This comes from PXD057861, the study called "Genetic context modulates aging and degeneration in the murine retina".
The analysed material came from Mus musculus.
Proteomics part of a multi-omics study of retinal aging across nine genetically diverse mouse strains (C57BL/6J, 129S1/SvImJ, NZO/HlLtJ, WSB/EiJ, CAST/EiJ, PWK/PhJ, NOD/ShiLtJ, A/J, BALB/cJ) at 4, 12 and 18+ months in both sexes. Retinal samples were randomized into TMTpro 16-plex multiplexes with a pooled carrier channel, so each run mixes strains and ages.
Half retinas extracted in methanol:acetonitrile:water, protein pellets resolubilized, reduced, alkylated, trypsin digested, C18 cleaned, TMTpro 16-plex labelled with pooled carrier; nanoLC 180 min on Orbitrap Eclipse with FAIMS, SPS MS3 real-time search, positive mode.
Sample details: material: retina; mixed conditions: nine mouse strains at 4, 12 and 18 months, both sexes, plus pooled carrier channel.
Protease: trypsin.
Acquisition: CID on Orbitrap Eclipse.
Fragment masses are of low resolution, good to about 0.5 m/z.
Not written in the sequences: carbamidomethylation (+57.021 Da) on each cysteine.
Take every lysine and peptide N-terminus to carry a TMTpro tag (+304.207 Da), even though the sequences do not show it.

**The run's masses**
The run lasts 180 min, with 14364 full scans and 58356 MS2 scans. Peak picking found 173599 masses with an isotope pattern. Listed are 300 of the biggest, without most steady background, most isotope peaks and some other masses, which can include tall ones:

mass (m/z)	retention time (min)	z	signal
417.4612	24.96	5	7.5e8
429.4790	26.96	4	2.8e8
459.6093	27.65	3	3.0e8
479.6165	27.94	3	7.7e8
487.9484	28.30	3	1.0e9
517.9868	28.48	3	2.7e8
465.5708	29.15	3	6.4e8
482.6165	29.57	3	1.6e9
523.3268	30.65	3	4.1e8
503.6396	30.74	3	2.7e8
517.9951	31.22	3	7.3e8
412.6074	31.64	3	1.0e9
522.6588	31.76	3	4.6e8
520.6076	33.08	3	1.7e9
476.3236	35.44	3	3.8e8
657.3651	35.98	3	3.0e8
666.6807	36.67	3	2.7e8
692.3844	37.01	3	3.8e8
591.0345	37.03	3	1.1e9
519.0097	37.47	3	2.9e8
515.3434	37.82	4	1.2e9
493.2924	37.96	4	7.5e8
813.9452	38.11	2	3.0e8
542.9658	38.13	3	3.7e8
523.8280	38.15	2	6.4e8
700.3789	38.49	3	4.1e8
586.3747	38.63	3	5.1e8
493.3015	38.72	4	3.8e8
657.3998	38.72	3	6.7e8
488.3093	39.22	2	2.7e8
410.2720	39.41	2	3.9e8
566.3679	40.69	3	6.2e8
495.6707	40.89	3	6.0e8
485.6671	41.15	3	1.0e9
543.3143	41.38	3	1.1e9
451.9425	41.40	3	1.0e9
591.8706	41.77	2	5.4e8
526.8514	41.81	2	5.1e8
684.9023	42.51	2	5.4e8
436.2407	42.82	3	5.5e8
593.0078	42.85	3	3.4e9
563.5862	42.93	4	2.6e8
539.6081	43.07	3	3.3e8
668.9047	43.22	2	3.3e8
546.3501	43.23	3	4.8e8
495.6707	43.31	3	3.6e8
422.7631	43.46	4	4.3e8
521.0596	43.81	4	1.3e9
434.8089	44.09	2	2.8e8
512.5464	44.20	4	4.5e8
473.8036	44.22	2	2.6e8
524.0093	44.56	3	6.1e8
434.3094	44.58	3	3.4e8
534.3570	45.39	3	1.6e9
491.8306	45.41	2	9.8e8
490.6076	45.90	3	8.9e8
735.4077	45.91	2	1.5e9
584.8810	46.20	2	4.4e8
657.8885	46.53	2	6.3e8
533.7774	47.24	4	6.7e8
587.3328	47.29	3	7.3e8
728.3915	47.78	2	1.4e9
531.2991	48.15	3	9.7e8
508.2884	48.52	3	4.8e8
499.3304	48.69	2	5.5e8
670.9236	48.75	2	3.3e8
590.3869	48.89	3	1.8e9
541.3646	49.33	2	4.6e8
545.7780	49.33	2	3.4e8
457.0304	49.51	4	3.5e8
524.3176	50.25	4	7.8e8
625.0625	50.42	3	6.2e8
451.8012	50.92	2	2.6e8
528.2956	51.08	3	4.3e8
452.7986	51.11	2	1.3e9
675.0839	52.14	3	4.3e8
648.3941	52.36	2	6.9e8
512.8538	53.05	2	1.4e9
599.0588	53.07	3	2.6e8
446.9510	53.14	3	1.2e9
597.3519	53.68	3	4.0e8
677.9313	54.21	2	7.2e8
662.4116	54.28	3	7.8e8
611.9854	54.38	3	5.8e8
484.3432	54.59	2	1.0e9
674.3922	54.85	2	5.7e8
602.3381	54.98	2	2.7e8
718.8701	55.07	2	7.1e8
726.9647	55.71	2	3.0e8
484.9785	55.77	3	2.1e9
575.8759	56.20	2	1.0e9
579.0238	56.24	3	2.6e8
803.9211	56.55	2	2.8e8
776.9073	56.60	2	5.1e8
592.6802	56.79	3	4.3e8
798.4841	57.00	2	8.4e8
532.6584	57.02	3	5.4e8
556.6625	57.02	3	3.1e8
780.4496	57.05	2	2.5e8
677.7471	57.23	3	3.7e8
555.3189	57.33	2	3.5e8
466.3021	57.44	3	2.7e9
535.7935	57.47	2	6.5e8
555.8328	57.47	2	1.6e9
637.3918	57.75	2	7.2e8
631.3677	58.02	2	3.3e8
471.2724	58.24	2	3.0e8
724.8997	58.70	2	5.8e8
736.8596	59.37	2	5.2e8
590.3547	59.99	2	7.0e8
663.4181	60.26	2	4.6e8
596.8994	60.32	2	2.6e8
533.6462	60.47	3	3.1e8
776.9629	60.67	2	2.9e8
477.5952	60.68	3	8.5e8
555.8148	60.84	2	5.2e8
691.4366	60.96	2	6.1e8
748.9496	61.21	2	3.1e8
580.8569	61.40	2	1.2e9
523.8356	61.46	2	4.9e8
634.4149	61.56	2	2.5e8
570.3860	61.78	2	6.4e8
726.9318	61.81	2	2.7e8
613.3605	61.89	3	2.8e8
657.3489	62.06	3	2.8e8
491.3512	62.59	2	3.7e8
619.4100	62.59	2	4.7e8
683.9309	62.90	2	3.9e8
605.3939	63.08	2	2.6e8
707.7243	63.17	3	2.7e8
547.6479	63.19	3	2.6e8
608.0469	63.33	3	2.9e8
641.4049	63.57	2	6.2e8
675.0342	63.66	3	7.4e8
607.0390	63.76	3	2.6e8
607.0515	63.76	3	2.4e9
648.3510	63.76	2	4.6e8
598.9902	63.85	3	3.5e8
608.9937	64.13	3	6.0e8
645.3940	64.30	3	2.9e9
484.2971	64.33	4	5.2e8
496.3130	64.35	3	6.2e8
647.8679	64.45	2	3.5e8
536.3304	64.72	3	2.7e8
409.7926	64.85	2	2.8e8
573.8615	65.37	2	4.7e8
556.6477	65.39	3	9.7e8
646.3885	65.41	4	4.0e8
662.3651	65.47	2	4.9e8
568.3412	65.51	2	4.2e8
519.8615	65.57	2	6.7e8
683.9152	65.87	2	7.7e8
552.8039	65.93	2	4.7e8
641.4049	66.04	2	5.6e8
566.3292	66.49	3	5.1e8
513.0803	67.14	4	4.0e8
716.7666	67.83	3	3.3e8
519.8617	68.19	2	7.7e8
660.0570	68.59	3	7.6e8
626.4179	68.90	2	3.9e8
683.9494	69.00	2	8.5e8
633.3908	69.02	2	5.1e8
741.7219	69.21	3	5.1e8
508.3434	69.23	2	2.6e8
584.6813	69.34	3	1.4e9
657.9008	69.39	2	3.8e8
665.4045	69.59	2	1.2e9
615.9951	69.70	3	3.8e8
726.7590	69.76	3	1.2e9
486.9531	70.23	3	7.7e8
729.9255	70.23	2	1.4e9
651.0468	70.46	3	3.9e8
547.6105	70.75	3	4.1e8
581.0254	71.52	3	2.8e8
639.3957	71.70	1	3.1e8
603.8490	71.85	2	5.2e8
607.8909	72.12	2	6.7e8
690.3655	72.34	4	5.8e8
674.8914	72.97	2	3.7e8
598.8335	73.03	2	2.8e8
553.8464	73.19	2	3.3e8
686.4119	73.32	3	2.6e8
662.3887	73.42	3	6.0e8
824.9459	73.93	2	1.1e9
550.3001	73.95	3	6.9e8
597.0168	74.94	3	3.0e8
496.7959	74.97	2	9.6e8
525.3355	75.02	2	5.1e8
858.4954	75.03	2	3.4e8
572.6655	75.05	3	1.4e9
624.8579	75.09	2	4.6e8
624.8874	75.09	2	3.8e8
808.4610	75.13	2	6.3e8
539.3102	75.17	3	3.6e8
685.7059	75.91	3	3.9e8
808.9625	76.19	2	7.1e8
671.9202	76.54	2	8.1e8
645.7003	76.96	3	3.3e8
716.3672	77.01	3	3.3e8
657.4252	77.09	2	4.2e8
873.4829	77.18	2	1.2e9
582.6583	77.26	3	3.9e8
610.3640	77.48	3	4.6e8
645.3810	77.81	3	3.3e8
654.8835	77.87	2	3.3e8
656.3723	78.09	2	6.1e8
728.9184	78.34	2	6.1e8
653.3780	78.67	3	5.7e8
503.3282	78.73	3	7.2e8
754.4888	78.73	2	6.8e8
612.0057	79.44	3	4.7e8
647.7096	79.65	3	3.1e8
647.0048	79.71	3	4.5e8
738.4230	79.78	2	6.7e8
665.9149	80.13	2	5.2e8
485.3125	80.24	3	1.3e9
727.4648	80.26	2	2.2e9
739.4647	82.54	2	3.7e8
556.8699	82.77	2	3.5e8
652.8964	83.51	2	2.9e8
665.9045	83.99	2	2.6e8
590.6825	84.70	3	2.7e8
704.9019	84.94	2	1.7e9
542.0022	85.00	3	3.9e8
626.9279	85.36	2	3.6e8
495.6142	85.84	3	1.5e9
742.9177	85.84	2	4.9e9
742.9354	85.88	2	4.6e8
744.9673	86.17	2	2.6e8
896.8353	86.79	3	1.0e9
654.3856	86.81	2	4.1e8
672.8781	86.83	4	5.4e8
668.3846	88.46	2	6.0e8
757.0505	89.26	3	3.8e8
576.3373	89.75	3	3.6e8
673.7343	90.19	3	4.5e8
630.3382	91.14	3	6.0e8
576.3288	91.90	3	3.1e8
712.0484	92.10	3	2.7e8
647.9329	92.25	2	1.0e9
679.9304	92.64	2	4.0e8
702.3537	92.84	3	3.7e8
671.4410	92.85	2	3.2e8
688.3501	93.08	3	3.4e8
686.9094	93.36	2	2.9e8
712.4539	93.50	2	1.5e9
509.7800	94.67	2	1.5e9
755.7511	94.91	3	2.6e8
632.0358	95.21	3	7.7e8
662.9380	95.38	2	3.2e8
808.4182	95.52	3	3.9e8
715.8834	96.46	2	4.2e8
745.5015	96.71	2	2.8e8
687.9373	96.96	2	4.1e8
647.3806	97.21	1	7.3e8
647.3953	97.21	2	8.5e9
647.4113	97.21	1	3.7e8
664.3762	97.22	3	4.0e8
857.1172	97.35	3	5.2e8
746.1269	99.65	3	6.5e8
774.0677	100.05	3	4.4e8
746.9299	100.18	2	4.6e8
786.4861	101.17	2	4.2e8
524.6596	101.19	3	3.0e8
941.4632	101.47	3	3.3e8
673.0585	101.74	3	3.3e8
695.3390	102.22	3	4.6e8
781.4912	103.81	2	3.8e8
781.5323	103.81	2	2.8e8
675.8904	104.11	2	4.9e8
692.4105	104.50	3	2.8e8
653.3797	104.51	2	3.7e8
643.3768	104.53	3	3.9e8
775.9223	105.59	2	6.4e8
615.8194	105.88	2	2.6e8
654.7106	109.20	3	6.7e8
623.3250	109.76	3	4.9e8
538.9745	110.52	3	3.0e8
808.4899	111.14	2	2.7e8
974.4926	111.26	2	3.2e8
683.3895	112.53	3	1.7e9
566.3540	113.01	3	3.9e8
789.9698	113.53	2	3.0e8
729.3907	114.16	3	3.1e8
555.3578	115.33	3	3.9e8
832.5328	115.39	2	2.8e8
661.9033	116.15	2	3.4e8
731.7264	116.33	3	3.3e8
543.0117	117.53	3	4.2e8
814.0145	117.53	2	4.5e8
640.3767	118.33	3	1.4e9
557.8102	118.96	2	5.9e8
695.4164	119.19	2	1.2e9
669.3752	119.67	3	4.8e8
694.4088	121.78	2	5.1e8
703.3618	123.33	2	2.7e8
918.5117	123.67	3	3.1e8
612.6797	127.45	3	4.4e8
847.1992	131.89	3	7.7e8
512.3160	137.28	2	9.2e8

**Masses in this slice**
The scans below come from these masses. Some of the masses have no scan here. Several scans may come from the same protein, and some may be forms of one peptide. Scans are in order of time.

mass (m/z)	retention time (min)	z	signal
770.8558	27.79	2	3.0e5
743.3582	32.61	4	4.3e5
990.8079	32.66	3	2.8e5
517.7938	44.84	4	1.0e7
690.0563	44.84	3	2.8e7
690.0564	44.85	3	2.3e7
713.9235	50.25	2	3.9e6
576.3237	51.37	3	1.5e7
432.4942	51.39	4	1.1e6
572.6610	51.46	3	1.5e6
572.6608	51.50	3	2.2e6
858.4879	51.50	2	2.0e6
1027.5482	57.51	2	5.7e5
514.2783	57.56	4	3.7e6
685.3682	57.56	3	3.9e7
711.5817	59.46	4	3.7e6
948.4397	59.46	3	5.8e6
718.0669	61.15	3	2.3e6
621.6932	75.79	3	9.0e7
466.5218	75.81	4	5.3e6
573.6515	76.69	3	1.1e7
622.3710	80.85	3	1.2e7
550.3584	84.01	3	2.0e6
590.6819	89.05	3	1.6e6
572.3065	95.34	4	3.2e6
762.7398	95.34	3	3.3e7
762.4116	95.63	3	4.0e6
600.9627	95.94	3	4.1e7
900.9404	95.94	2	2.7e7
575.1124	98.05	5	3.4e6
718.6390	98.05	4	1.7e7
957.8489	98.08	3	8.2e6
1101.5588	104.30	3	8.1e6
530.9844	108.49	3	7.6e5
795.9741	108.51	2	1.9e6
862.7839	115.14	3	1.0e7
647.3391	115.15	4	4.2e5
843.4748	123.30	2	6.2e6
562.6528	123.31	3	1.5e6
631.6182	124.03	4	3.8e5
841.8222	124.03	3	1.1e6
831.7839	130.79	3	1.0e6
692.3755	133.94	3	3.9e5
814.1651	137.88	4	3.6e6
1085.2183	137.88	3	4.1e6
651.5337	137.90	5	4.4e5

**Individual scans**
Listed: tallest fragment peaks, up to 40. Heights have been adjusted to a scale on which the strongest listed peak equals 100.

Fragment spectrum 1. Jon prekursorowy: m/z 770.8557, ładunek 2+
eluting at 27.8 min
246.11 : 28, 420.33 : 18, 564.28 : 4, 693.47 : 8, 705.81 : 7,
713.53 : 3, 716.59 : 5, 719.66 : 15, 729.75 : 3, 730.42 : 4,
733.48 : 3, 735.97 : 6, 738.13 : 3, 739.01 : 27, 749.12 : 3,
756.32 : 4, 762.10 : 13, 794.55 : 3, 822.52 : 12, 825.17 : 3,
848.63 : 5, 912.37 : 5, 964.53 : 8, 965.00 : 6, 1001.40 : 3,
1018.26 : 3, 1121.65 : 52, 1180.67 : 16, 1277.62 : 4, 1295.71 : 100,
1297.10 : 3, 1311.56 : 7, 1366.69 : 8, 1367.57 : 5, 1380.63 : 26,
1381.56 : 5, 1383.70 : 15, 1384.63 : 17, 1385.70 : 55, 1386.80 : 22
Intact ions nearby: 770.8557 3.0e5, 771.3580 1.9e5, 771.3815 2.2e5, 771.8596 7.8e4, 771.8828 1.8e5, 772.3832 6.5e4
Peak assignments: 246.11 y2+, 848.63 y8+, 1121.65 y11+, 420.33 b1+, 564.28 b3+, 693.47 b4+, 822.52 b5+, 964.53 b7+, 1180.67 b9+, 1295.71 b10+, 1366.69 b11+, 1277.62 b10-H2O+, 794.55 a5+, 762.10 precursor-H2O++, 1367.57 b11+ 13C
Shortlist:
- DGSEEAASEDAR [99%]
Protein: Chloride intracellular channel protein 6 (Clic6, Q8BHB9)

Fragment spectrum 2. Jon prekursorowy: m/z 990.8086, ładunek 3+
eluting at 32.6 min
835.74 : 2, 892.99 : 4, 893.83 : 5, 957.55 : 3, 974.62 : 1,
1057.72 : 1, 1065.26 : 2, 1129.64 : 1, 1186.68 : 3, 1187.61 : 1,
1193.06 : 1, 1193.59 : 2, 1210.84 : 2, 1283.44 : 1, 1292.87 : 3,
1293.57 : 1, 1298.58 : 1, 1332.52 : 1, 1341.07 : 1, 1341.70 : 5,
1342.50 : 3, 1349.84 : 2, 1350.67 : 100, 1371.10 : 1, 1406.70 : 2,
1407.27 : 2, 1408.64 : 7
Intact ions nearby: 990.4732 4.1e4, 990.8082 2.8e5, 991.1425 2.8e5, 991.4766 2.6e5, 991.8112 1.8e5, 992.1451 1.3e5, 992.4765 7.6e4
Peak assignments: 1186.68 y12+, 1210.84 b6+, 892.99 b12++, 957.55 b13++, 1292.87 b21++, 1187.61 y12+ 13C
Shortlist:
- ASGKEEGGCGQDEGTGGAQAQDPR [90%]
Protein: Chloride intracellular channel protein 6 (Clic6, Q8BHB9)

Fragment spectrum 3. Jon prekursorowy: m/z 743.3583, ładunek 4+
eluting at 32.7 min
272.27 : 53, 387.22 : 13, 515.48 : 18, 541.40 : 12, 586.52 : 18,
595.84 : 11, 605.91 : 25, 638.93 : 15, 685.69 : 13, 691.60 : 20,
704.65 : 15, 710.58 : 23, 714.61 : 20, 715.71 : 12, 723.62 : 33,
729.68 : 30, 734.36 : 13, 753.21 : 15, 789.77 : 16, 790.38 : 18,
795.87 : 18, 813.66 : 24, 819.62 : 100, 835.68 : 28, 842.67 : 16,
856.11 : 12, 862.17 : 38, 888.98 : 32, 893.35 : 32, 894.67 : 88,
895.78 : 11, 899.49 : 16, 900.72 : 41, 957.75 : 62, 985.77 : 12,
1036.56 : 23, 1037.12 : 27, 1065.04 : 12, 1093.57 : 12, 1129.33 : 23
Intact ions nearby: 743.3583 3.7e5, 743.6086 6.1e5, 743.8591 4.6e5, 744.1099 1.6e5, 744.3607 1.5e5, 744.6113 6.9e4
Peak assignments: 272.27 y2+, 387.22 y3+, 515.48 y4+, 586.52 y5+, 714.61 y6+, 842.67 y8+, 899.49 y9+, 835.68 b11++, 893.35 b12++, 957.75 b13++, 1036.56 b15++, 1093.57 b17++, 1129.33 b18++
Shortlist:
- ASGKEEGGCGQDEGTGGAQAQDPR [99%]
Protein: Chloride intracellular channel protein 6 (Clic6, Q8BHB9)

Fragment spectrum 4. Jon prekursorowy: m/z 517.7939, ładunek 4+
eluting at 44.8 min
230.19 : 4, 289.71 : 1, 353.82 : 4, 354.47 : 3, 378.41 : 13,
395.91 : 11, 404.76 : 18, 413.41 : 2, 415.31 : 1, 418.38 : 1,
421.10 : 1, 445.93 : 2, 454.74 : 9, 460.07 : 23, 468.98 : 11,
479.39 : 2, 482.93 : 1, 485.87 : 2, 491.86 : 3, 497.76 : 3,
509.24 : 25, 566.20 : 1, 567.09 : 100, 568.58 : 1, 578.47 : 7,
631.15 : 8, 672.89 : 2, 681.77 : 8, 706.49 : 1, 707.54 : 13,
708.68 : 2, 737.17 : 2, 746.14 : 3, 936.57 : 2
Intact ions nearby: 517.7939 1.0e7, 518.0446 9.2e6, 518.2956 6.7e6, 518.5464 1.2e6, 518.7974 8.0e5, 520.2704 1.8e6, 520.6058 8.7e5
Peak assignments: 353.82 y3++, 567.09 y7++, 378.41 y7+++, 631.15 y8++, 454.74 y9+++, 746.14 y10++, 497.76 y10+++, 578.47 b3+, 707.54 b4+, 404.76 b5++, 936.57 b6+, 468.98 b6++, 737.17 y10-H2O++, 460.07 b6-H2O++, 708.68 b4+ 13C
Shortlist:
- SSVETQPAEEVRK [99%]
Protein: Band 4.1-like protein 2 (Epb41l2, O70318)

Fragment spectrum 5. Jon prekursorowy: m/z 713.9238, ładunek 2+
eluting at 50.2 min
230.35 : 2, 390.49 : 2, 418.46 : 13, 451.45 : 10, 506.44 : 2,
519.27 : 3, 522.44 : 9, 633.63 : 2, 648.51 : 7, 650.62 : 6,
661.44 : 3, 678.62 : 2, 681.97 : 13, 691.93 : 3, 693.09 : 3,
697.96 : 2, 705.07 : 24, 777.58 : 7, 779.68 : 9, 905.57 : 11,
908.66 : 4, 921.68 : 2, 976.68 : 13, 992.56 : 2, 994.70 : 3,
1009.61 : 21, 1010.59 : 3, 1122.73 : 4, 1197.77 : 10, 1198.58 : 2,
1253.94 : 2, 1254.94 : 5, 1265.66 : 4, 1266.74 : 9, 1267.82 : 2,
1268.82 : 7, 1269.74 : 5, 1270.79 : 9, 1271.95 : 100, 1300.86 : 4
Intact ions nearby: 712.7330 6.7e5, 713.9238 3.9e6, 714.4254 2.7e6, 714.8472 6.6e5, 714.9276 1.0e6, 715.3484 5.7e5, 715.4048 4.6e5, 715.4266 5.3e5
Peak assignments: 451.45 y1+, 522.44 y2+, 650.62 y3+, 779.68 y4+, 908.66 y5+, 1009.61 y6+, 418.46 b1+, 648.51 b3+, 777.58 b4+, 905.57 b5+, 976.68 b6+, 633.63 y3-NH3+, 992.56 y6-NH3+, 390.49 a1+, 705.07 precursor-H2O++, 1010.59 y6+ 13C
Shortlist:
- LTEEQAK [99%]
Protein: Disks large homolog 2 (Dlg2, Q91XM9)

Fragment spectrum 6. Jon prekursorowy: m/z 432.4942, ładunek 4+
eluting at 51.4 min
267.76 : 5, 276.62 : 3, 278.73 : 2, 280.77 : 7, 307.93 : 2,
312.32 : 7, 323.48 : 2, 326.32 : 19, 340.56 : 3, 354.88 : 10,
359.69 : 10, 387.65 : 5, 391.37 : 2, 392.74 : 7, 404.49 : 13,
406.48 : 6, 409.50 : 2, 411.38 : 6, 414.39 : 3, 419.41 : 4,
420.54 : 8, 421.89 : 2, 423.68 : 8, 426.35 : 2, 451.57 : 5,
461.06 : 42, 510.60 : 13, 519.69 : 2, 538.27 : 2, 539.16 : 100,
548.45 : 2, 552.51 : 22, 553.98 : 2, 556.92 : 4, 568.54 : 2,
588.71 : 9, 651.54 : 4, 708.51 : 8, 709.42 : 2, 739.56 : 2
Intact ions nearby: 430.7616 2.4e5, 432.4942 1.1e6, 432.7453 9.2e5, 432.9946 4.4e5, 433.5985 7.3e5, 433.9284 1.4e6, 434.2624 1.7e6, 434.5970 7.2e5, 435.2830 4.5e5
Peak assignments: 451.57 y1+, 461.06 y5++, 510.60 y6++, 539.16 y7++, 359.69 y7+++, 588.71 y8++, 552.51 b2+, 651.54 b3+, 326.32 b3++, 708.51 b4+, 354.88 b4++, 404.49 b5++, 709.42 b4+ 13C
Shortlist:
- SCVGVFQHGK [99%]
Protein: Heat shock cognate 71 kDa protein (Hspa8, P63017) (or a close relative)

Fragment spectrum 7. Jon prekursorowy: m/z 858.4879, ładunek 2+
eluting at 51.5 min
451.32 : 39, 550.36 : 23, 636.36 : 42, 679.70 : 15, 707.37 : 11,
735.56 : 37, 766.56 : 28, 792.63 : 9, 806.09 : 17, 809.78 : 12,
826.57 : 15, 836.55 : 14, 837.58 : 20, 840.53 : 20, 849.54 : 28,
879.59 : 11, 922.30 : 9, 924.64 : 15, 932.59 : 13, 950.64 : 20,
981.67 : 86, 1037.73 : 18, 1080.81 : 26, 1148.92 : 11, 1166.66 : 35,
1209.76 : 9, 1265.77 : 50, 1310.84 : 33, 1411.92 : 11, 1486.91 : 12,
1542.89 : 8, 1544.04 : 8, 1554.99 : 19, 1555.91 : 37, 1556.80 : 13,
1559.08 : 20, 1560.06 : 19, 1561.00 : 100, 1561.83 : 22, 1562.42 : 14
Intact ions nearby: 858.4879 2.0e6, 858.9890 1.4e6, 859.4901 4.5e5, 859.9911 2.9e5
Peak assignments: 451.32 y1+, 550.36 y2+, 679.70 y3+, 766.56 y4+, 837.58 y5+, 924.64 y6+, 981.67 y7+, 1080.81 y8+, 1209.76 y9+, 1310.84 y10+, 636.36 b3+, 735.56 b4+, 792.63 b5+, 879.59 b6+, 950.64 b7+, 1037.73 b8+, 1166.66 b9+, 1265.77 b10+, 932.59 b7-H2O+, 849.54 precursor-H2O++
Shortlist:
- TTEVGSASEVK [99%]
Protein: Band 4.1-like protein 2 (Epb41l2, O70318)

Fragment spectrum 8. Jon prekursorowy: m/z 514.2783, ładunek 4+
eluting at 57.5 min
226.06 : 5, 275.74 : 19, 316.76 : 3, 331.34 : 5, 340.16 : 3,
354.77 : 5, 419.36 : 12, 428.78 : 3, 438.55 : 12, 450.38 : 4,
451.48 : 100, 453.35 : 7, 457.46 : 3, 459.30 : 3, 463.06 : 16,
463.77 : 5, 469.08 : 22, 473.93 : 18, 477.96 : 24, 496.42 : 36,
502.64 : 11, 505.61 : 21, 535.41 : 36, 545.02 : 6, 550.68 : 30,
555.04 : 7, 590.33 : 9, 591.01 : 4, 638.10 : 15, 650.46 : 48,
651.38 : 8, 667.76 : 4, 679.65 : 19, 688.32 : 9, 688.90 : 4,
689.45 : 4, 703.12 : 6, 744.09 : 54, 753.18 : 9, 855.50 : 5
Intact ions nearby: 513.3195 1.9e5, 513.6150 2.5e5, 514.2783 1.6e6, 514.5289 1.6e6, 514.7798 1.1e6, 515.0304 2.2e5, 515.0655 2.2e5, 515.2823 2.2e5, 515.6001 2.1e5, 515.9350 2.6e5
Peak assignments: 451.48 y1+, 550.68 y2+, 275.74 y2++, 679.65 y3+, 555.04 y8++, 590.33 y9++, 703.12 y11++, 650.46 b3+, 438.55 b5++, 473.93 b6++, 545.02 b8++, 638.10 b10++, 688.32 b11++, 753.18 b12++, 744.09 b12-H2O++, 651.38 b3+ 13C
Shortlist:
- ESEPQAAADATEVK [90%]
Protein: Brain acid soluble protein 1 (Basp1, Q91XV3)

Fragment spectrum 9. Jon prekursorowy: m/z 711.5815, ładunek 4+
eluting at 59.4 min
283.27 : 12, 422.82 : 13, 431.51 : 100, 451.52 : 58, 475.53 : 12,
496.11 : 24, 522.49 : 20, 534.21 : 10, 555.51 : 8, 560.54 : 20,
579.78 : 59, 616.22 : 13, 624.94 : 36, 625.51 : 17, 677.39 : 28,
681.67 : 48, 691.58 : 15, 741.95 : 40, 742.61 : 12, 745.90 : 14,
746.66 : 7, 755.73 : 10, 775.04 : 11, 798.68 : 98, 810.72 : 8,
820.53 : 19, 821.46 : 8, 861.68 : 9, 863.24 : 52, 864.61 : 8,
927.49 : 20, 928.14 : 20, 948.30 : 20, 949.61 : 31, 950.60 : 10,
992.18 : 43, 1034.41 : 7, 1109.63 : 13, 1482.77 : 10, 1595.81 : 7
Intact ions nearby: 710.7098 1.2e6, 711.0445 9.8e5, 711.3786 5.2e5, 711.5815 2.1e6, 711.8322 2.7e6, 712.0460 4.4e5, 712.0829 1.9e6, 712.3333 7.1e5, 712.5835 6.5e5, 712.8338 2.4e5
Peak assignments: 451.52 y1+, 522.49 y2+, 861.68 y6+, 431.51 y6++, 496.11 y7++, 560.54 y8++, 624.94 y9++, 681.67 y10++, 745.90 y11++, 810.72 y12++, 948.30 y14++, 691.58 b3+, 820.53 b4+, 949.61 b5+, 475.53 b5++, 1109.63 b6+, 555.51 b6++, 677.39 b8++, 1482.77 b9+, 741.95 b9++, 1595.81 b10+, 798.68 b10++, 863.24 b11++, 927.49 b12++, 992.18 b13++, 821.46 b4+ 13C, 950.60 b5+ 13C
Shortlist:
- EEQEECDEELEEEPGQGAK [99%]
Protein: Band 4.1-like protein 2 (Epb41l2, O70318)

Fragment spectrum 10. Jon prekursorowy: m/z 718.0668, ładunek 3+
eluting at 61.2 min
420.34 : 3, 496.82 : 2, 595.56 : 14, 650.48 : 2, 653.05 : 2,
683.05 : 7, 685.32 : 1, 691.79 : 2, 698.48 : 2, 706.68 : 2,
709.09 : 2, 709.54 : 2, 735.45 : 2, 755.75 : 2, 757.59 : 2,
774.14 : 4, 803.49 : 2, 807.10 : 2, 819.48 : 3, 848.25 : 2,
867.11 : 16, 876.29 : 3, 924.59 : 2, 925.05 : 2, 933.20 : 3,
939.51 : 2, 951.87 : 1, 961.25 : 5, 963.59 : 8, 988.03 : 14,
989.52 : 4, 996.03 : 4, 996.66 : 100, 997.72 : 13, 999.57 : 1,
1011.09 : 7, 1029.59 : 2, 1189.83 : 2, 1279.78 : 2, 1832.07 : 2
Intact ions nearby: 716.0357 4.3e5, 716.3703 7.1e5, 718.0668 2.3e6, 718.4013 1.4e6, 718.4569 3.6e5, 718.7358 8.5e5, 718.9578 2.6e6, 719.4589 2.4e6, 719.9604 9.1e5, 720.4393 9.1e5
Peak assignments: 757.59 y6+, 1189.83 y7+, 595.56 y7++, 774.14 y10++, 420.34 b1+, 735.45 b4+, 963.59 b6+, 698.48 b7++, 819.48 b9++, 876.29 b10++, 933.20 b11++, 989.52 b12++, 867.11 y12++ or b10-H2O++
Shortlist:
- DGEEIDKNQINIR [99%]
Protein: Myosin-binding protein C, slow-type (Mybpc1, A0A571BEN1)

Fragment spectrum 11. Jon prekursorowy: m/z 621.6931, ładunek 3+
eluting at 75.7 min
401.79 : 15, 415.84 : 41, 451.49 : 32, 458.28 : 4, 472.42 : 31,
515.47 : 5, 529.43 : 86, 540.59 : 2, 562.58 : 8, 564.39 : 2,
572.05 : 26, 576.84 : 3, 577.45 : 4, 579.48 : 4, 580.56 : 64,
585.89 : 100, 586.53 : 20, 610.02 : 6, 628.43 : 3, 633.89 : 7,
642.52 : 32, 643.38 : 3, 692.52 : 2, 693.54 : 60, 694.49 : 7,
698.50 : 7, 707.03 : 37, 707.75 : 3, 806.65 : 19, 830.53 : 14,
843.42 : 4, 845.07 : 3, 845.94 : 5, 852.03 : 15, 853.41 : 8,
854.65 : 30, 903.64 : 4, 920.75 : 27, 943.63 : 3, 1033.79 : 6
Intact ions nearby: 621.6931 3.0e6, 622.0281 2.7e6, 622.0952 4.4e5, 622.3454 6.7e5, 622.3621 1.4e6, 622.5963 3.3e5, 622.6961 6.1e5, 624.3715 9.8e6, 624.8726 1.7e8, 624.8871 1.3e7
Peak assignments: 451.49 y1+, 580.56 y2+, 693.54 y3+, 806.65 y4+, 920.75 y5+, 1033.79 y6+, 564.39 b2+, 830.53 b4+, 415.84 b4++, 943.63 b5+, 472.42 b5++, 529.43 b6++, 642.52 b8++, 707.03 b9++, 562.58 y2-H2O+, 903.64 y5-NH3+, 585.89 b7++ or y7++, 694.49 y3+ 13C
Shortlist:
- VCEHLNLLEK [99%]
Protein: Band 4.1-like protein 2 (Epb41l2, O70318) (or a close relative)

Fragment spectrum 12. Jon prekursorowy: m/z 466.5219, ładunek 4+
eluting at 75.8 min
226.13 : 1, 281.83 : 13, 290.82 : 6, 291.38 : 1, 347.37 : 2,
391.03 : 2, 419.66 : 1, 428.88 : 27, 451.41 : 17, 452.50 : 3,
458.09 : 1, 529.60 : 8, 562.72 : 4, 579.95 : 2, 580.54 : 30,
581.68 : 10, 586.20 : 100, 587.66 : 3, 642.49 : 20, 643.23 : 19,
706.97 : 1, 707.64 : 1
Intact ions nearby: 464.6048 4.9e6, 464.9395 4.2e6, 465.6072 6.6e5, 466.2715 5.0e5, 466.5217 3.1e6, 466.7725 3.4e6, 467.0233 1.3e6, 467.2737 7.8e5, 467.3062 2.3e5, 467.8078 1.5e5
The same neutral mass as scan 11, in a different charge state and at about the same time. Shared peaks include that scan's b6++, b8++, y1+ and y2+.
Peak assignments: 451.41 y1+, 580.54 y2+, 290.82 y2++, 529.60 b6++, 642.49 b8++, 586.20 y7++ or b7++, 452.50 y1+ 13C, 581.68 y2+ 13C
Shortlist:
- VCEHLNLLEK [99%]
Protein: Band 4.1-like protein 2 (Epb41l2, O70318) (or a close relative)

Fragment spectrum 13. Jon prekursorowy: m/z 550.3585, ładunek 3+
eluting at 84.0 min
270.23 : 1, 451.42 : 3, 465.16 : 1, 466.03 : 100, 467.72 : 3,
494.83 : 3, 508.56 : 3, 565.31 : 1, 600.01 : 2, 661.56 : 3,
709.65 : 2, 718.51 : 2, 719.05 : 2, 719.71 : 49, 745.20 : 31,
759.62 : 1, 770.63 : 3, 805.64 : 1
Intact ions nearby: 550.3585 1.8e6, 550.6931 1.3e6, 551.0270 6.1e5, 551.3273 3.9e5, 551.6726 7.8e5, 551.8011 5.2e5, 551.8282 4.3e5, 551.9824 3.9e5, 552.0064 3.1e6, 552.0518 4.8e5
Peak assignments: 451.42 y1+, 661.56 y3+, 466.03 y5++, 719.71 b4+, 494.83 b6++, 600.01 b8++
Shortlist:
- LSVDLRPLK [90%]
Protein: Myosin-binding protein C, slow-type (Mybpc1, A0A571BEN1)

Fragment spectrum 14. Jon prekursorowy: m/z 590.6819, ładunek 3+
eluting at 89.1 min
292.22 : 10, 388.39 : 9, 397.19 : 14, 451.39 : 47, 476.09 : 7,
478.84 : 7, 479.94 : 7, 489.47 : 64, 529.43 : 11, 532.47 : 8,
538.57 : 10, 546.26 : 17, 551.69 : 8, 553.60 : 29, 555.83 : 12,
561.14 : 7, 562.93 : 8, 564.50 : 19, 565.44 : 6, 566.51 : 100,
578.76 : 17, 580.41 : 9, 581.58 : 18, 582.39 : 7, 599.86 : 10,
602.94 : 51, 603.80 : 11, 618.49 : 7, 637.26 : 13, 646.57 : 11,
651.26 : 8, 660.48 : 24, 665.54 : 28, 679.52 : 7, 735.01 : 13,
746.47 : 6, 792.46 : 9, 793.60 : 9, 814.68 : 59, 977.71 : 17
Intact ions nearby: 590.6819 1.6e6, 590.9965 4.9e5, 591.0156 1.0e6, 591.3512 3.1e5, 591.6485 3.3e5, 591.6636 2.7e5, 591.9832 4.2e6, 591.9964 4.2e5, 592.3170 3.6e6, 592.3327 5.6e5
Peak assignments: 451.39 y1+, 566.51 y2+, 665.54 y3+, 793.60 y4+, 478.84 y5++, 562.93 y7++, 646.57 b3+, 814.68 b5+, 977.71 b6+, 489.47 b6++, 553.60 b7++, 602.94 b8++, 660.48 b9++, 618.49 a3+
Shortlist:
- ILDPAYQVDK [99%]
Protein: Myosin-binding protein C, slow-type (Mybpc1, A0A571BEN1)

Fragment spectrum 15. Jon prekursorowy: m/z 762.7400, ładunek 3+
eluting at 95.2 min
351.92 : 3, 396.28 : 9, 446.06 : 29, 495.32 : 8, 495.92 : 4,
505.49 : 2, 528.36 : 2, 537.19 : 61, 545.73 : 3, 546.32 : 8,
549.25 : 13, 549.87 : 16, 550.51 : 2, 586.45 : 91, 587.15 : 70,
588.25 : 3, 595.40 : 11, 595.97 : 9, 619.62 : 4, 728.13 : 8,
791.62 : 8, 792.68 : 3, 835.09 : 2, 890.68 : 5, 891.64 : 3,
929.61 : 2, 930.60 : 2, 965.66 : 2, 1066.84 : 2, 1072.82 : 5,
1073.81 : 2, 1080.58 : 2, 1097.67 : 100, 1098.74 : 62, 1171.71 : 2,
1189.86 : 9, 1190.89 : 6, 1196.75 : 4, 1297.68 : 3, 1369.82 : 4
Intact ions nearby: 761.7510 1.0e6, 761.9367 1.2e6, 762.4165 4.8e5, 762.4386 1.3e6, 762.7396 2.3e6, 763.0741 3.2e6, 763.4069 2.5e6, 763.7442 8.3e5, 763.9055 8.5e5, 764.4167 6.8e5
Peak assignments: 929.61 y7+, 1097.67 y9+, 549.25 y9++, 1196.75 y10+, 1297.68 y11+, 505.49 b2+, 791.62 b5+, 396.28 b5++, 890.68 b6+, 446.06 b6++, 495.32 b7++, 1189.86 b9+, 595.40 b9++, 1080.58 y9-NH3+, 1072.82 b8-H2O+, 586.45 b9-H2O++, 792.68 b5+ 13C, 1098.74 y9+ 13C, 1190.89 b9+ 13C
Shortlist:
- TVTNAVVTVPAYFNDSQR [90%]
Protein: Heat shock cognate 71 kDa protein (Hspa8, P63017)

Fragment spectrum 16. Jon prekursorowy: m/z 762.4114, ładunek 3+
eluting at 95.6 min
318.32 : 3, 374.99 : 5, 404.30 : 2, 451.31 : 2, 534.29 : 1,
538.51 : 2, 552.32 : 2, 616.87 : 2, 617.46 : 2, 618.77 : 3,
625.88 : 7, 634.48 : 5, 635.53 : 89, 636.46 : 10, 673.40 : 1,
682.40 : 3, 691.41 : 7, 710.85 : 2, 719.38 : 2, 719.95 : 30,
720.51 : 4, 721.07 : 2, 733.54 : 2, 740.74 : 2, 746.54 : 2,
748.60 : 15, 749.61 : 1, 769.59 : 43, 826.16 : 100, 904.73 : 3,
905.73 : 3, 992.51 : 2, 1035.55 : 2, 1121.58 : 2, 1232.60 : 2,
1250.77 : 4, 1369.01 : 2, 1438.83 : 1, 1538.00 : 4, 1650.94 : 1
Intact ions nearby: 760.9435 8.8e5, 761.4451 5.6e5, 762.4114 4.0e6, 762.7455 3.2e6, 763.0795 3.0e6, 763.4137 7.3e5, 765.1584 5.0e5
Peak assignments: 451.31 y1+, 538.51 y2+, 635.53 y3+, 318.32 y3++, 748.60 y4+, 374.99 y4++, 904.73 y6+, 404.30 b1+, 733.54 b4+, 905.73 b6+, 1250.77 b9+, 625.88 b9++, 1438.83 b11+, 719.95 b11++, 1538.00 b12+, 769.59 b12++, 1650.94 b13+, 826.16 b13++, 552.32 b8-H2O++, 616.87 b9-H2O++, 636.46 y3+ 13C, 749.61 y4+ 13C
Shortlist:
- VTLDGDSEEMGVIPSK [99%]
Protein: Disks large homolog 2 (Dlg2, Q91XM9)

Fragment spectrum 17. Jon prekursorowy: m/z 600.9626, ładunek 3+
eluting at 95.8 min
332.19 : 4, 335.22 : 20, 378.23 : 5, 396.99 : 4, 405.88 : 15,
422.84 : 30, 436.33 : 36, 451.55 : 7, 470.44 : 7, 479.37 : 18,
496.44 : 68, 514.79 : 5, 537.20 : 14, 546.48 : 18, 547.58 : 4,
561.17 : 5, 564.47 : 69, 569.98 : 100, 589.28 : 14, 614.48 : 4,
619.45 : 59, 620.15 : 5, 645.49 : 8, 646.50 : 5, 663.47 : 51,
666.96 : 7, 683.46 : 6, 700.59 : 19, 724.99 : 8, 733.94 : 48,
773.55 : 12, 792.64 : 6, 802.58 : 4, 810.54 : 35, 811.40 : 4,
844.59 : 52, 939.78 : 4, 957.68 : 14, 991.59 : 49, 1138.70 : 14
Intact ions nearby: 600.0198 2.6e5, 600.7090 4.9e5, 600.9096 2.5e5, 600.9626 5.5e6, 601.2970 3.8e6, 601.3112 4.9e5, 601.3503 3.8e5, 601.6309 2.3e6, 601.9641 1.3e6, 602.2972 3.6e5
Peak assignments: 335.22 y2+, 436.33 y3+, 564.47 y4+, 663.47 y5+, 810.54 y6+, 405.88 y6++, 957.68 y7+, 479.37 y7++, 514.79 y8++, 773.55 b4+, 844.59 b5+, 422.84 b5++, 991.59 b6+, 496.44 b6++, 1138.70 b7+, 569.98 b7++, 619.45 b8++, 733.94 b10++, 546.48 y4-H2O+, 645.49 y5-H2O+, 396.99 y6-H2O++, 470.44 y7-H2O++, 724.99 b10-H2O++, 547.58 y4-H2O+ 13C, 811.40 y6+ 13C
Shortlist:
- MSSYAFFVQTCR [95%]
Protein: High mobility group protein B1 (Hmgb1, P63158) (or a close relative)

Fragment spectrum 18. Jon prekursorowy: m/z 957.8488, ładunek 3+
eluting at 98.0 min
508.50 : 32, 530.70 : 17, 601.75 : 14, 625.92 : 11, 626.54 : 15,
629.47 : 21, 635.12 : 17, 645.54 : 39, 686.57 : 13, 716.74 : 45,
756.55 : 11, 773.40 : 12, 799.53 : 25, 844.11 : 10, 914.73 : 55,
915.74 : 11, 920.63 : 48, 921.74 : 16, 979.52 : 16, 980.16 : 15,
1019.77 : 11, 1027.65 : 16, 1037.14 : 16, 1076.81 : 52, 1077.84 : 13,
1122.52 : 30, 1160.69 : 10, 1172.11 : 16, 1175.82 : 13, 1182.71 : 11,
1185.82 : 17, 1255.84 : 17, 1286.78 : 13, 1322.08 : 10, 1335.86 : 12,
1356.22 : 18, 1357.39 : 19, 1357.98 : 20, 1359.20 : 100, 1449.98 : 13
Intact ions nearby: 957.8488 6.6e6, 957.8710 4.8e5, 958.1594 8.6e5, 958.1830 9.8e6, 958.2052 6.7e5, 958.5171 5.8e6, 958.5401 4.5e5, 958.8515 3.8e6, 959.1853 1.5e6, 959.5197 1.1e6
Peak assignments: 508.50 y2+, 645.54 y3+, 773.40 y4+, 920.63 y5+, 1019.77 y6+, 1076.81 y7+, 1175.82 y8+, 1335.86 y9+, 844.11 y12++, 979.52 y15++, 1037.14 y16++, 1122.52 y18++, 1172.11 y19++, 1255.84 y21++, 629.47 b4+, 686.57 b5+, 799.53 b6+, 914.73 b7+, 1027.65 b8+, 1185.82 b10+, 1286.78 b11+, 1449.98 b12+, 1182.71 b20++, 756.55 y4-NH3+, 635.12 b11-H2O++, 716.74 b12-H2O++, 915.74 b7+ 13C, 921.74 y5+ 13C, 1077.84 y7+ 13C
Shortlist:
- GPAVGIDLGTTYSCVGVFQHGK [99%]
Protein: Heat shock cognate 71 kDa protein (Hspa8, P63017)

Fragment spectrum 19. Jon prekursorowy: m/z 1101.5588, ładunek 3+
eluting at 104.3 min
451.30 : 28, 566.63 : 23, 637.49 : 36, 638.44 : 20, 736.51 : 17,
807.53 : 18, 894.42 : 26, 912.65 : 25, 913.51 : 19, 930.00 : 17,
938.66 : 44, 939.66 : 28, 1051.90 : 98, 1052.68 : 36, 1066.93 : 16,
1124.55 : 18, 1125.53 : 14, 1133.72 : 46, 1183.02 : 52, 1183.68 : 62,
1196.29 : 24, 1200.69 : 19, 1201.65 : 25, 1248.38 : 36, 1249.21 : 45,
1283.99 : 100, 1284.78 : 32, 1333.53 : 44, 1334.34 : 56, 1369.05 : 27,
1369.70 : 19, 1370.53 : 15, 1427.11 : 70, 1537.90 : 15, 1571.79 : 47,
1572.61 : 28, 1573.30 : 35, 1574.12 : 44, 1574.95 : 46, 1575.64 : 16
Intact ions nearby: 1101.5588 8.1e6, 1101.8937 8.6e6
Peak assignments: 451.30 y1+, 566.63 y2+, 637.49 y3+, 736.51 y4+, 807.53 y5+, 938.66 y6+, 1200.69 y8+, 912.65 b5+, 1124.55 b7+, 1051.90 b13++, 1183.02 b15++, 1248.38 b16++, 1283.99 b17++, 1333.53 b18++, 1369.05 b19++, 894.42 b5-H2O+ or b10++, 638.44 y3+ 13C, 913.51 b5+ 13C, 939.66 y6+ 13C, 1125.53 b7+ 13C
Shortlist:
- EEGYEPDKTEAEDYVMAVADK with an M+1 precursor [99%]
Protein: Microtubule-associated protein 1B (Map1b, P14873)

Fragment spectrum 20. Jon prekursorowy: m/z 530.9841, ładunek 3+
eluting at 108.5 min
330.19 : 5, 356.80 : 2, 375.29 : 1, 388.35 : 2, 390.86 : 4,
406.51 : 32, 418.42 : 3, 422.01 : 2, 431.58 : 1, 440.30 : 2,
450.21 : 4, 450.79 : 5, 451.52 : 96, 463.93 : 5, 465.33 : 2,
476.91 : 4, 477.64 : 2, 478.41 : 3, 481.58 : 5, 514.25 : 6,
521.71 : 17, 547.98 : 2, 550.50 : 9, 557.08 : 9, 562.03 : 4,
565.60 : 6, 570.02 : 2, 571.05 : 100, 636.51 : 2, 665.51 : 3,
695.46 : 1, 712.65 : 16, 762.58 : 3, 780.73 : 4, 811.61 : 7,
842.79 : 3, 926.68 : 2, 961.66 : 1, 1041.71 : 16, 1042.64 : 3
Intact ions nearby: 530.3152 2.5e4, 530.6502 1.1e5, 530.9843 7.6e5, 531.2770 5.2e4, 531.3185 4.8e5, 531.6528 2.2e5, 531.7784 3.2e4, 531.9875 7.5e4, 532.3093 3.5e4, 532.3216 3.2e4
Peak assignments: 451.52 y1+, 550.50 y2+, 418.42 b1+, 565.60 b2+, 712.65 b3+, 1041.71 b6+, 521.71 b6++, 571.05 b7++, 562.03 b7-H2O++, 1042.64 b6+ 13C
Shortlist:
- IFFAEEVK [95%]
Protein: Maestro heat-like repeat-containing protein family member 2B (Mroh2b, Q7M6Y6)

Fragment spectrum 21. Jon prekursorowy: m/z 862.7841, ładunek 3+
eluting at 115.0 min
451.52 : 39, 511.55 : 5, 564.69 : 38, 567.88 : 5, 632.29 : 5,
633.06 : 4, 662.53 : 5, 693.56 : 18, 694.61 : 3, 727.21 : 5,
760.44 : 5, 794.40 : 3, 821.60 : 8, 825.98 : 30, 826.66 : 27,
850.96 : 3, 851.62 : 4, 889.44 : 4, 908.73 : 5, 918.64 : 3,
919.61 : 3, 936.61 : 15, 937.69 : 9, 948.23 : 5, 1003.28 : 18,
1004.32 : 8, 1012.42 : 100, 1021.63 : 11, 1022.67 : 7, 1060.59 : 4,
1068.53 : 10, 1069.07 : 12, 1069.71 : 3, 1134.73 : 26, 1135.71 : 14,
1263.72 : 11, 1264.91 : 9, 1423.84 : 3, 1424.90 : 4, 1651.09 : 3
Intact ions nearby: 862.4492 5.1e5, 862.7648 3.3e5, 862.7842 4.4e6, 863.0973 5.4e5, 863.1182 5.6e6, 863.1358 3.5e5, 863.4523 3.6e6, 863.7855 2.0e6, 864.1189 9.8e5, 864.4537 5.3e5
Peak assignments: 451.52 y1+, 564.69 y2+, 693.56 y3+, 821.60 y4+, 936.61 y5+, 662.53 y8++, 727.21 y9++, 794.40 b4+, 908.73 b5+, 1021.63 b6+, 1134.73 b7+, 567.88 b7++, 1263.72 b8+, 1423.84 b9+, 1651.09 b11+, 825.98 b11++, 1012.42 b14++, 1068.53 b15++, 918.64 y5-H2O+, 919.61 y5-NH3+, 760.44 b10-H2O++, 1003.28 b14-H2O++, 694.61 y3+ 13C, 937.69 y5+ 13C, 1022.67 b6+ 13C, 1135.71 b7+ 13C, 1264.91 b8+ 13C
Shortlist:
- SWDTNLIECNLDQELK [99%]
Protein: Microtubule-associated protein 1B (Map1b, P14873)

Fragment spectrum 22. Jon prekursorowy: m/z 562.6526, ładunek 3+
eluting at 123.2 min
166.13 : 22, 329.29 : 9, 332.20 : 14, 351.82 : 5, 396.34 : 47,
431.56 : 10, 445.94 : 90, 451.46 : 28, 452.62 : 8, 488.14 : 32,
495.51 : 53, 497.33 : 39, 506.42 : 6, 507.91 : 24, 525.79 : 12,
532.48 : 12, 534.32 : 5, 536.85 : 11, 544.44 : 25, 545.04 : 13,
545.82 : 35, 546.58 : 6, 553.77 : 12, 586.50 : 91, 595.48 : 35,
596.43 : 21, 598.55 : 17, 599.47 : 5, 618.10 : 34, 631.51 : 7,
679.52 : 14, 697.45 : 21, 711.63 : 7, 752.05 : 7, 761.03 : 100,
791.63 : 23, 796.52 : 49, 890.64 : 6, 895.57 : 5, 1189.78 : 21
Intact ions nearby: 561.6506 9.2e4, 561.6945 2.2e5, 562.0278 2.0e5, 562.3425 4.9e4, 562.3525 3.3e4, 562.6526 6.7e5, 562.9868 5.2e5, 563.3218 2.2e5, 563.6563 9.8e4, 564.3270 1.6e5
Against scan 15, the neutral mass is about 600.26 Da lighter. Shared peaks include that scan's b5+, b5++, b6+, b6++, b7++, b9+ and b9++. Moved by the same mass: that scan's y7+ to 329.29 (y2+ here), y9+ to 497.33 (y4+ here), y10+ to 596.43 (y5+ here), y11+ to 697.45 (y6+ here).
Peak assignments: 166.13 y1+, 329.29 y2+, 497.33 y4+, 596.43 y5+, 697.45 y6+, 796.52 y7+, 895.57 y8+, 791.63 b5+, 396.34 b5++, 890.64 b6+, 445.94 b6++, 495.51 b7++, 545.82 b8++, 1189.78 b9+, 595.48 b9++, 679.52 b11++, 761.03 b12++, 536.85 b8-H2O++, 586.50 b9-H2O++, 752.05 b12-H2O++
Shortlist:
- TVTNAVVTVPAYF [99%]
Protein: Heat shock cognate 71 kDa protein (Hspa8, P63017)

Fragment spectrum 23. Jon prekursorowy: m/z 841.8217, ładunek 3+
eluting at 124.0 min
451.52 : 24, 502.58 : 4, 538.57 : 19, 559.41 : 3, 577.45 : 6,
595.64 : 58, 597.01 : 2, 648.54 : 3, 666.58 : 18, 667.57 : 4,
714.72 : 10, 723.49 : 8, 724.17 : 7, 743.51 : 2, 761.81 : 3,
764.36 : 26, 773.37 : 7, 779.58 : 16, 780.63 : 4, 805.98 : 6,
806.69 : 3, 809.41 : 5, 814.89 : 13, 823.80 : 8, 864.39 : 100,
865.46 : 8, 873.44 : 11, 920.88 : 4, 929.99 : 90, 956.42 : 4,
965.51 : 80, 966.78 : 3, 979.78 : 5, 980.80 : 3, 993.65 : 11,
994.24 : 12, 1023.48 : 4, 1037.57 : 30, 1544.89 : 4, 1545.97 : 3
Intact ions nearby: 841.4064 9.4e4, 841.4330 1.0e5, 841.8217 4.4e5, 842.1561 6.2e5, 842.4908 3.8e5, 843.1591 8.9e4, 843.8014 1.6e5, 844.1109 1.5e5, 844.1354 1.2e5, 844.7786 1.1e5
Peak assignments: 451.52 y1+, 538.57 y2+, 595.64 y3+, 666.58 y4+, 779.58 y5+, 979.78 y7+, 723.49 b11++, 1544.89 b12+, 773.37 b12++, 823.80 b13++, 873.44 b14++, 929.99 b15++, 965.51 b16++, 993.65 b17++, 1037.57 b18++, 577.45 y3-H2O+, 648.54 y4-H2O+, 761.81 y5-H2O+, 714.72 b11-H2O++, 764.36 b12-H2O++, 814.89 b13-H2O++, 864.39 b14-H2O++, 920.88 b15-H2O++, 956.42 b16-H2O++, 667.57 y4+ 13C, 780.63 y5+ 13C, 980.80 y7+ 13C, 1545.97 b12+ 13C
Shortlist:
- IILDGLDADNTVTVIAGSK [90%]
Protein: Myosin-binding protein C, slow-type (Mybpc1, A0A571BEN1)

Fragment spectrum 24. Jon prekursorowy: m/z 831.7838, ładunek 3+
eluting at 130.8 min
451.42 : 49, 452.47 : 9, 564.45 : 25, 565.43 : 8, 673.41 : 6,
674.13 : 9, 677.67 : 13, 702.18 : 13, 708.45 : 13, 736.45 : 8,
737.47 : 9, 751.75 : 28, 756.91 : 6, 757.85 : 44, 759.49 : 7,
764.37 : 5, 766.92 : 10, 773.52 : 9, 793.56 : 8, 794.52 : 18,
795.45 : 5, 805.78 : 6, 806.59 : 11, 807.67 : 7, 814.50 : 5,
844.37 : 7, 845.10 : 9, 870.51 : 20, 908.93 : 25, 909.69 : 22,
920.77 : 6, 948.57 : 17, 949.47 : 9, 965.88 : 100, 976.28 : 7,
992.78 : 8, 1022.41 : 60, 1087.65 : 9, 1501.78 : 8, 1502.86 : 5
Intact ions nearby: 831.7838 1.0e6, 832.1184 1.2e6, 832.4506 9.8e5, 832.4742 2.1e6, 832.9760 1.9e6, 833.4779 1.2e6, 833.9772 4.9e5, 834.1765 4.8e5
Peak assignments: 451.42 y1+, 564.45 y2+, 677.67 y3+, 806.59 y4+, 992.78 y5+, 773.52 y10++, 948.57 b5+, 702.18 b9++, 1501.78 b10+, 751.75 b10++, 844.37 b11++, 908.93 b12++, 965.88 b13++, 1022.41 b14++, 673.41 b3-NH3+, 452.47 y1+ 13C, 565.43 y2+ 13C, 807.67 y4+ 13C, 949.47 b5+ 13C, 1502.86 b10+ 13C
Shortlist:
- QQEEEPEIDVWELLK [90%]
Protein: Myosin-binding protein C, slow-type (Mybpc1, A0A571BEN1)

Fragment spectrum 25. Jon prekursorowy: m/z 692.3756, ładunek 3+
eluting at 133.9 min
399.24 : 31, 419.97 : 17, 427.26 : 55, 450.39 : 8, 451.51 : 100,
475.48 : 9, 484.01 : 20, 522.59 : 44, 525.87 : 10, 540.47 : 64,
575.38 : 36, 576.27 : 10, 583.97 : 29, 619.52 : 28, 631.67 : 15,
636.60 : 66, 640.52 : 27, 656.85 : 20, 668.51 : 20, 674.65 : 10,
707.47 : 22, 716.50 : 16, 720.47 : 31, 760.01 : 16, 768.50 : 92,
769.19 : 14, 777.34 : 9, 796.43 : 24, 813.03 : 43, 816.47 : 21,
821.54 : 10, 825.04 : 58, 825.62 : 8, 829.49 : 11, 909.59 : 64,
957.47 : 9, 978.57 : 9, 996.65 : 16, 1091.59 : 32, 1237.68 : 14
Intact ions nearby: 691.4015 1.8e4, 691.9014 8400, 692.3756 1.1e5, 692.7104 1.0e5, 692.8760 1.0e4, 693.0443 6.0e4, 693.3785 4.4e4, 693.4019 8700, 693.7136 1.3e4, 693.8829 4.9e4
Peak assignments: 451.51 y1+, 522.59 y2+, 419.97 y5++, 909.59 y6+, 484.01 y7++, 978.57 b7+, 583.97 b9++, 1237.68 b10+, 619.52 b10++, 777.34 b13++, 813.03 b14++, 821.54 y5-NH3+, 768.50 b13-H2O++
Shortlist:
- DTVTTGVMGAANMAK [98%]
Protein: Perilipin-4 (Plin4, O88492)

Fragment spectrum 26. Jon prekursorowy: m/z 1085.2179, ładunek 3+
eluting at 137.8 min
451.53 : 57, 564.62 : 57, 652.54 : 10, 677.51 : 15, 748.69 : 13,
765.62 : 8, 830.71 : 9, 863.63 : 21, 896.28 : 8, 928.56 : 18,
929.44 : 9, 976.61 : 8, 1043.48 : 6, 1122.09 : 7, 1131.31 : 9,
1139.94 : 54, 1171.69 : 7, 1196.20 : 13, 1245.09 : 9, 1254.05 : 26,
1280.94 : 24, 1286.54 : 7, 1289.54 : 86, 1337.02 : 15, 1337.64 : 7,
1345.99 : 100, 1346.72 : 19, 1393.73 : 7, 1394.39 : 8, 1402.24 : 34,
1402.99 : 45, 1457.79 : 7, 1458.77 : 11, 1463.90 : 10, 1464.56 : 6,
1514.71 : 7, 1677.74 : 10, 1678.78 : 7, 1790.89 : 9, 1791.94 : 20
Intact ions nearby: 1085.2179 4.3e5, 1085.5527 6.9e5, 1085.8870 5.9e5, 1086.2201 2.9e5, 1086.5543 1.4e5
Peak assignments: 451.53 y1+, 564.62 y2+, 677.51 y3+, 748.69 y4+, 863.63 y5+, 976.61 y6+, 1463.90 y10+, 652.54 b3+, 765.62 b4+, 928.56 b5+, 1043.48 b6+, 1171.69 b7+, 1286.54 b8+, 1457.79 b10+, 1514.71 b11+, 1677.74 b12+, 1790.89 b13+, 896.28 b13++, 1139.94 b17++, 1196.20 b18++, 1254.05 b19++, 1289.54 b20++, 1345.99 b21++, 1402.24 b22++, 830.71 b12-H2O++, 1337.02 b21-H2O++, 929.44 b5+ 13C, 1678.78 b12+ 13C
Shortlist:
- AFELYDQDGNGYIDENELDALLK [99%]
Protein: Calbindin (Calb1, P12658)

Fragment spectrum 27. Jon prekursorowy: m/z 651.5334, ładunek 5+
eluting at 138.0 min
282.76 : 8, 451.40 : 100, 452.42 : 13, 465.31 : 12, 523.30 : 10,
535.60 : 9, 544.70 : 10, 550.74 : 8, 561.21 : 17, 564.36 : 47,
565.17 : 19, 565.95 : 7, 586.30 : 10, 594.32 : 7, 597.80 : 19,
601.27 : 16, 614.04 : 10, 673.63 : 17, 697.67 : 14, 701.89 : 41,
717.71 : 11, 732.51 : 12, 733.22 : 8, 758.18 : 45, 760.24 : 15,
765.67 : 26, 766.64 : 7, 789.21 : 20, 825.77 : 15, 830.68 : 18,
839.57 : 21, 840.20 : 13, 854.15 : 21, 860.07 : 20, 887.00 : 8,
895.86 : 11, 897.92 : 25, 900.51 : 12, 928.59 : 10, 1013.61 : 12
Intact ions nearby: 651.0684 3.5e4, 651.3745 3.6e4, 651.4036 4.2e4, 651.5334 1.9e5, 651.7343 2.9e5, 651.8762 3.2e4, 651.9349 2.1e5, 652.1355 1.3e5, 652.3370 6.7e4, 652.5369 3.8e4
Same neutral mass as scan 26, at another charge and at about the same time. Recurring here: that scan's b4+, b5+, b13++, y1+ and y2+.
Peak assignments: 451.40 y1+, 564.36 y2+, 282.76 y2++, 732.51 y10++, 789.21 y11++, 523.30 b2+, 765.67 b4+, 928.59 b5+, 758.18 b11++, 839.57 b12++, 895.86 b13++, 830.68 b12-H2O++, 887.00 b13-H2O++, 452.42 y1+ 13C, 565.17 y2+ 13C, 766.64 b4+ 13C
Shortlist:
- AFELYDQDGNGYIDENELDALLK [90%]
Protein: Calbindin (Calb1, P12658)

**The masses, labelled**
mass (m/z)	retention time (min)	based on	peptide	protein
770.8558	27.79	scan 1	DGSEEAASEDAR	Clic6
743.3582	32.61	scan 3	ASGKEEGGCGQDEGTGGAQAQDPR	Clic6
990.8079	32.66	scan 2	ASGKEEGGCGQDEGTGGAQAQDPR	Clic6
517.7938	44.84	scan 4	SSVETQPAEEVRK	Epb41l2
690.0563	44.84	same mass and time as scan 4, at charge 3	SSVETQPAEEVRK	Epb41l2
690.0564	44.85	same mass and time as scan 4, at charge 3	SSVETQPAEEVRK	Epb41l2
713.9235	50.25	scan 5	LTEEQAK	Dlg2
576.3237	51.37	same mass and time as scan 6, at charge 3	SCVGVFQHGK	Hspa8 (or a close relative)
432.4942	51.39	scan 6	SCVGVFQHGK	Hspa8 (or a close relative)
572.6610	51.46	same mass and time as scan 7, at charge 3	TTEVGSASEVK	Epb41l2
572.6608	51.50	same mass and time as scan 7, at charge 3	TTEVGSASEVK	Epb41l2
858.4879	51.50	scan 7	TTEVGSASEVK	Epb41l2
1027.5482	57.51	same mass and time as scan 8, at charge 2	ESEPQAAADATEVK	Basp1
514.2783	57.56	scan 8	ESEPQAAADATEVK	Basp1
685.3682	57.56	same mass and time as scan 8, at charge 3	ESEPQAAADATEVK	Basp1
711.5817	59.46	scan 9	EEQEECDEELEEEPGQGAK	Epb41l2
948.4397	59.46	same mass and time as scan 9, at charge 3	EEQEECDEELEEEPGQGAK	Epb41l2
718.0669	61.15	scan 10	DGEEIDKNQINIR	Mybpc1
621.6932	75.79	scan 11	VCEHLNLLEK	Epb41l2 (or a close relative)
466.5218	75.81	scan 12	VCEHLNLLEK	Epb41l2 (or a close relative)
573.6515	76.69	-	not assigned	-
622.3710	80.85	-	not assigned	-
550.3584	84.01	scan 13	LSVDLRPLK	Mybpc1
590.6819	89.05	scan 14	ILDPAYQVDK	Mybpc1
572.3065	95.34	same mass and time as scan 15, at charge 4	TVTNAVVTVPAYFNDSQR	Hspa8
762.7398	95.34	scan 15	TVTNAVVTVPAYFNDSQR	Hspa8
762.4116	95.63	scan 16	VTLDGDSEEMGVIPSK	Dlg2
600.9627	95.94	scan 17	MSSYAFFVQTCR	Hmgb1 (or a close relative)
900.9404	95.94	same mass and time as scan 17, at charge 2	MSSYAFFVQTCR	Hmgb1 (or a close relative)
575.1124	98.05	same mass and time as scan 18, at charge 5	GPAVGIDLGTTYSCVGVFQHGK	Hspa8
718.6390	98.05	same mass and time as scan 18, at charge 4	GPAVGIDLGTTYSCVGVFQHGK	Hspa8
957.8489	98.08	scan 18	GPAVGIDLGTTYSCVGVFQHGK	Hspa8
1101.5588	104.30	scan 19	EEGYEPDKTEAEDYVMAVADK with an M+1 precursor	Map1b
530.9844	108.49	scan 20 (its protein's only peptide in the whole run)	IFFAEEVK	Mroh2b (rests on one peptide)
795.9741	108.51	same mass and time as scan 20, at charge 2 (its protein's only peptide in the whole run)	IFFAEEVK	Mroh2b (rests on one peptide)
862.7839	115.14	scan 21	SWDTNLIECNLDQELK	Map1b
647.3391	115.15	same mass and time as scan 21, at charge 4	SWDTNLIECNLDQELK	Map1b
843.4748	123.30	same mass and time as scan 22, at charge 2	TVTNAVVTVPAYF	Hspa8
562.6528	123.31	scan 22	TVTNAVVTVPAYF	Hspa8
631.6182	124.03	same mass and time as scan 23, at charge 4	IILDGLDADNTVTVIAGSK	Mybpc1
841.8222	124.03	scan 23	IILDGLDADNTVTVIAGSK	Mybpc1
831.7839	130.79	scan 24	QQEEEPEIDVWELLK	Mybpc1
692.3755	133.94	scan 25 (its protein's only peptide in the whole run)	DTVTTGVMGAANMAK	Plin4 (rests on one peptide)
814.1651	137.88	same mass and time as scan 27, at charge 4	AFELYDQDGNGYIDENELDALLK	Calb1
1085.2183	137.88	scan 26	AFELYDQDGNGYIDENELDALLK	Calb1
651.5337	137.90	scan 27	AFELYDQDGNGYIDENELDALLK	Calb1

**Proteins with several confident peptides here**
- Scans 1, 2 and 3: 2 peptides of Chloride intracellular channel protein 6 (Clic6, Q8BHB9). These scans cover residues 58-81 and 250-261 of its 596 residues.
- Scans 4, 7, 9, 11 and 12: 4 peptides of Band 4.1-like protein 2 (Epb41l2, O70318). These scans cover residues 2-12, 152-164, 240-249 and 751-769 of its 988 residues. 1 of the peptides could also come from a close relative.
- Scans 5 and 16: 2 peptides of Disks large homolog 2 (Dlg2, Q91XM9). These scans cover residues 584-599 and 793-799 of its 852 residues.
- Scans 6, 15, 18 and 22: 4 peptides of Heat shock cognate 71 kDa protein (Hspa8, P63017). These scans cover residues 4-25 and 138-155 of its 646 residues. 1 of the peptides could also come from a close relative.
- Scans 10, 13, 14, 23 and 24: 5 peptides of Myosin-binding protein C, slow-type (Mybpc1, A0A571BEN1). These scans cover residues 188-202, 244-253, 413-421, 511-529 and 845-857 of its 1139 residues.
- Scans 19 and 21: 2 peptides of Microtubule-associated protein 1B (Map1b, P14873). These scans cover residues 65-80 and 1028-1048 of its 2464 residues.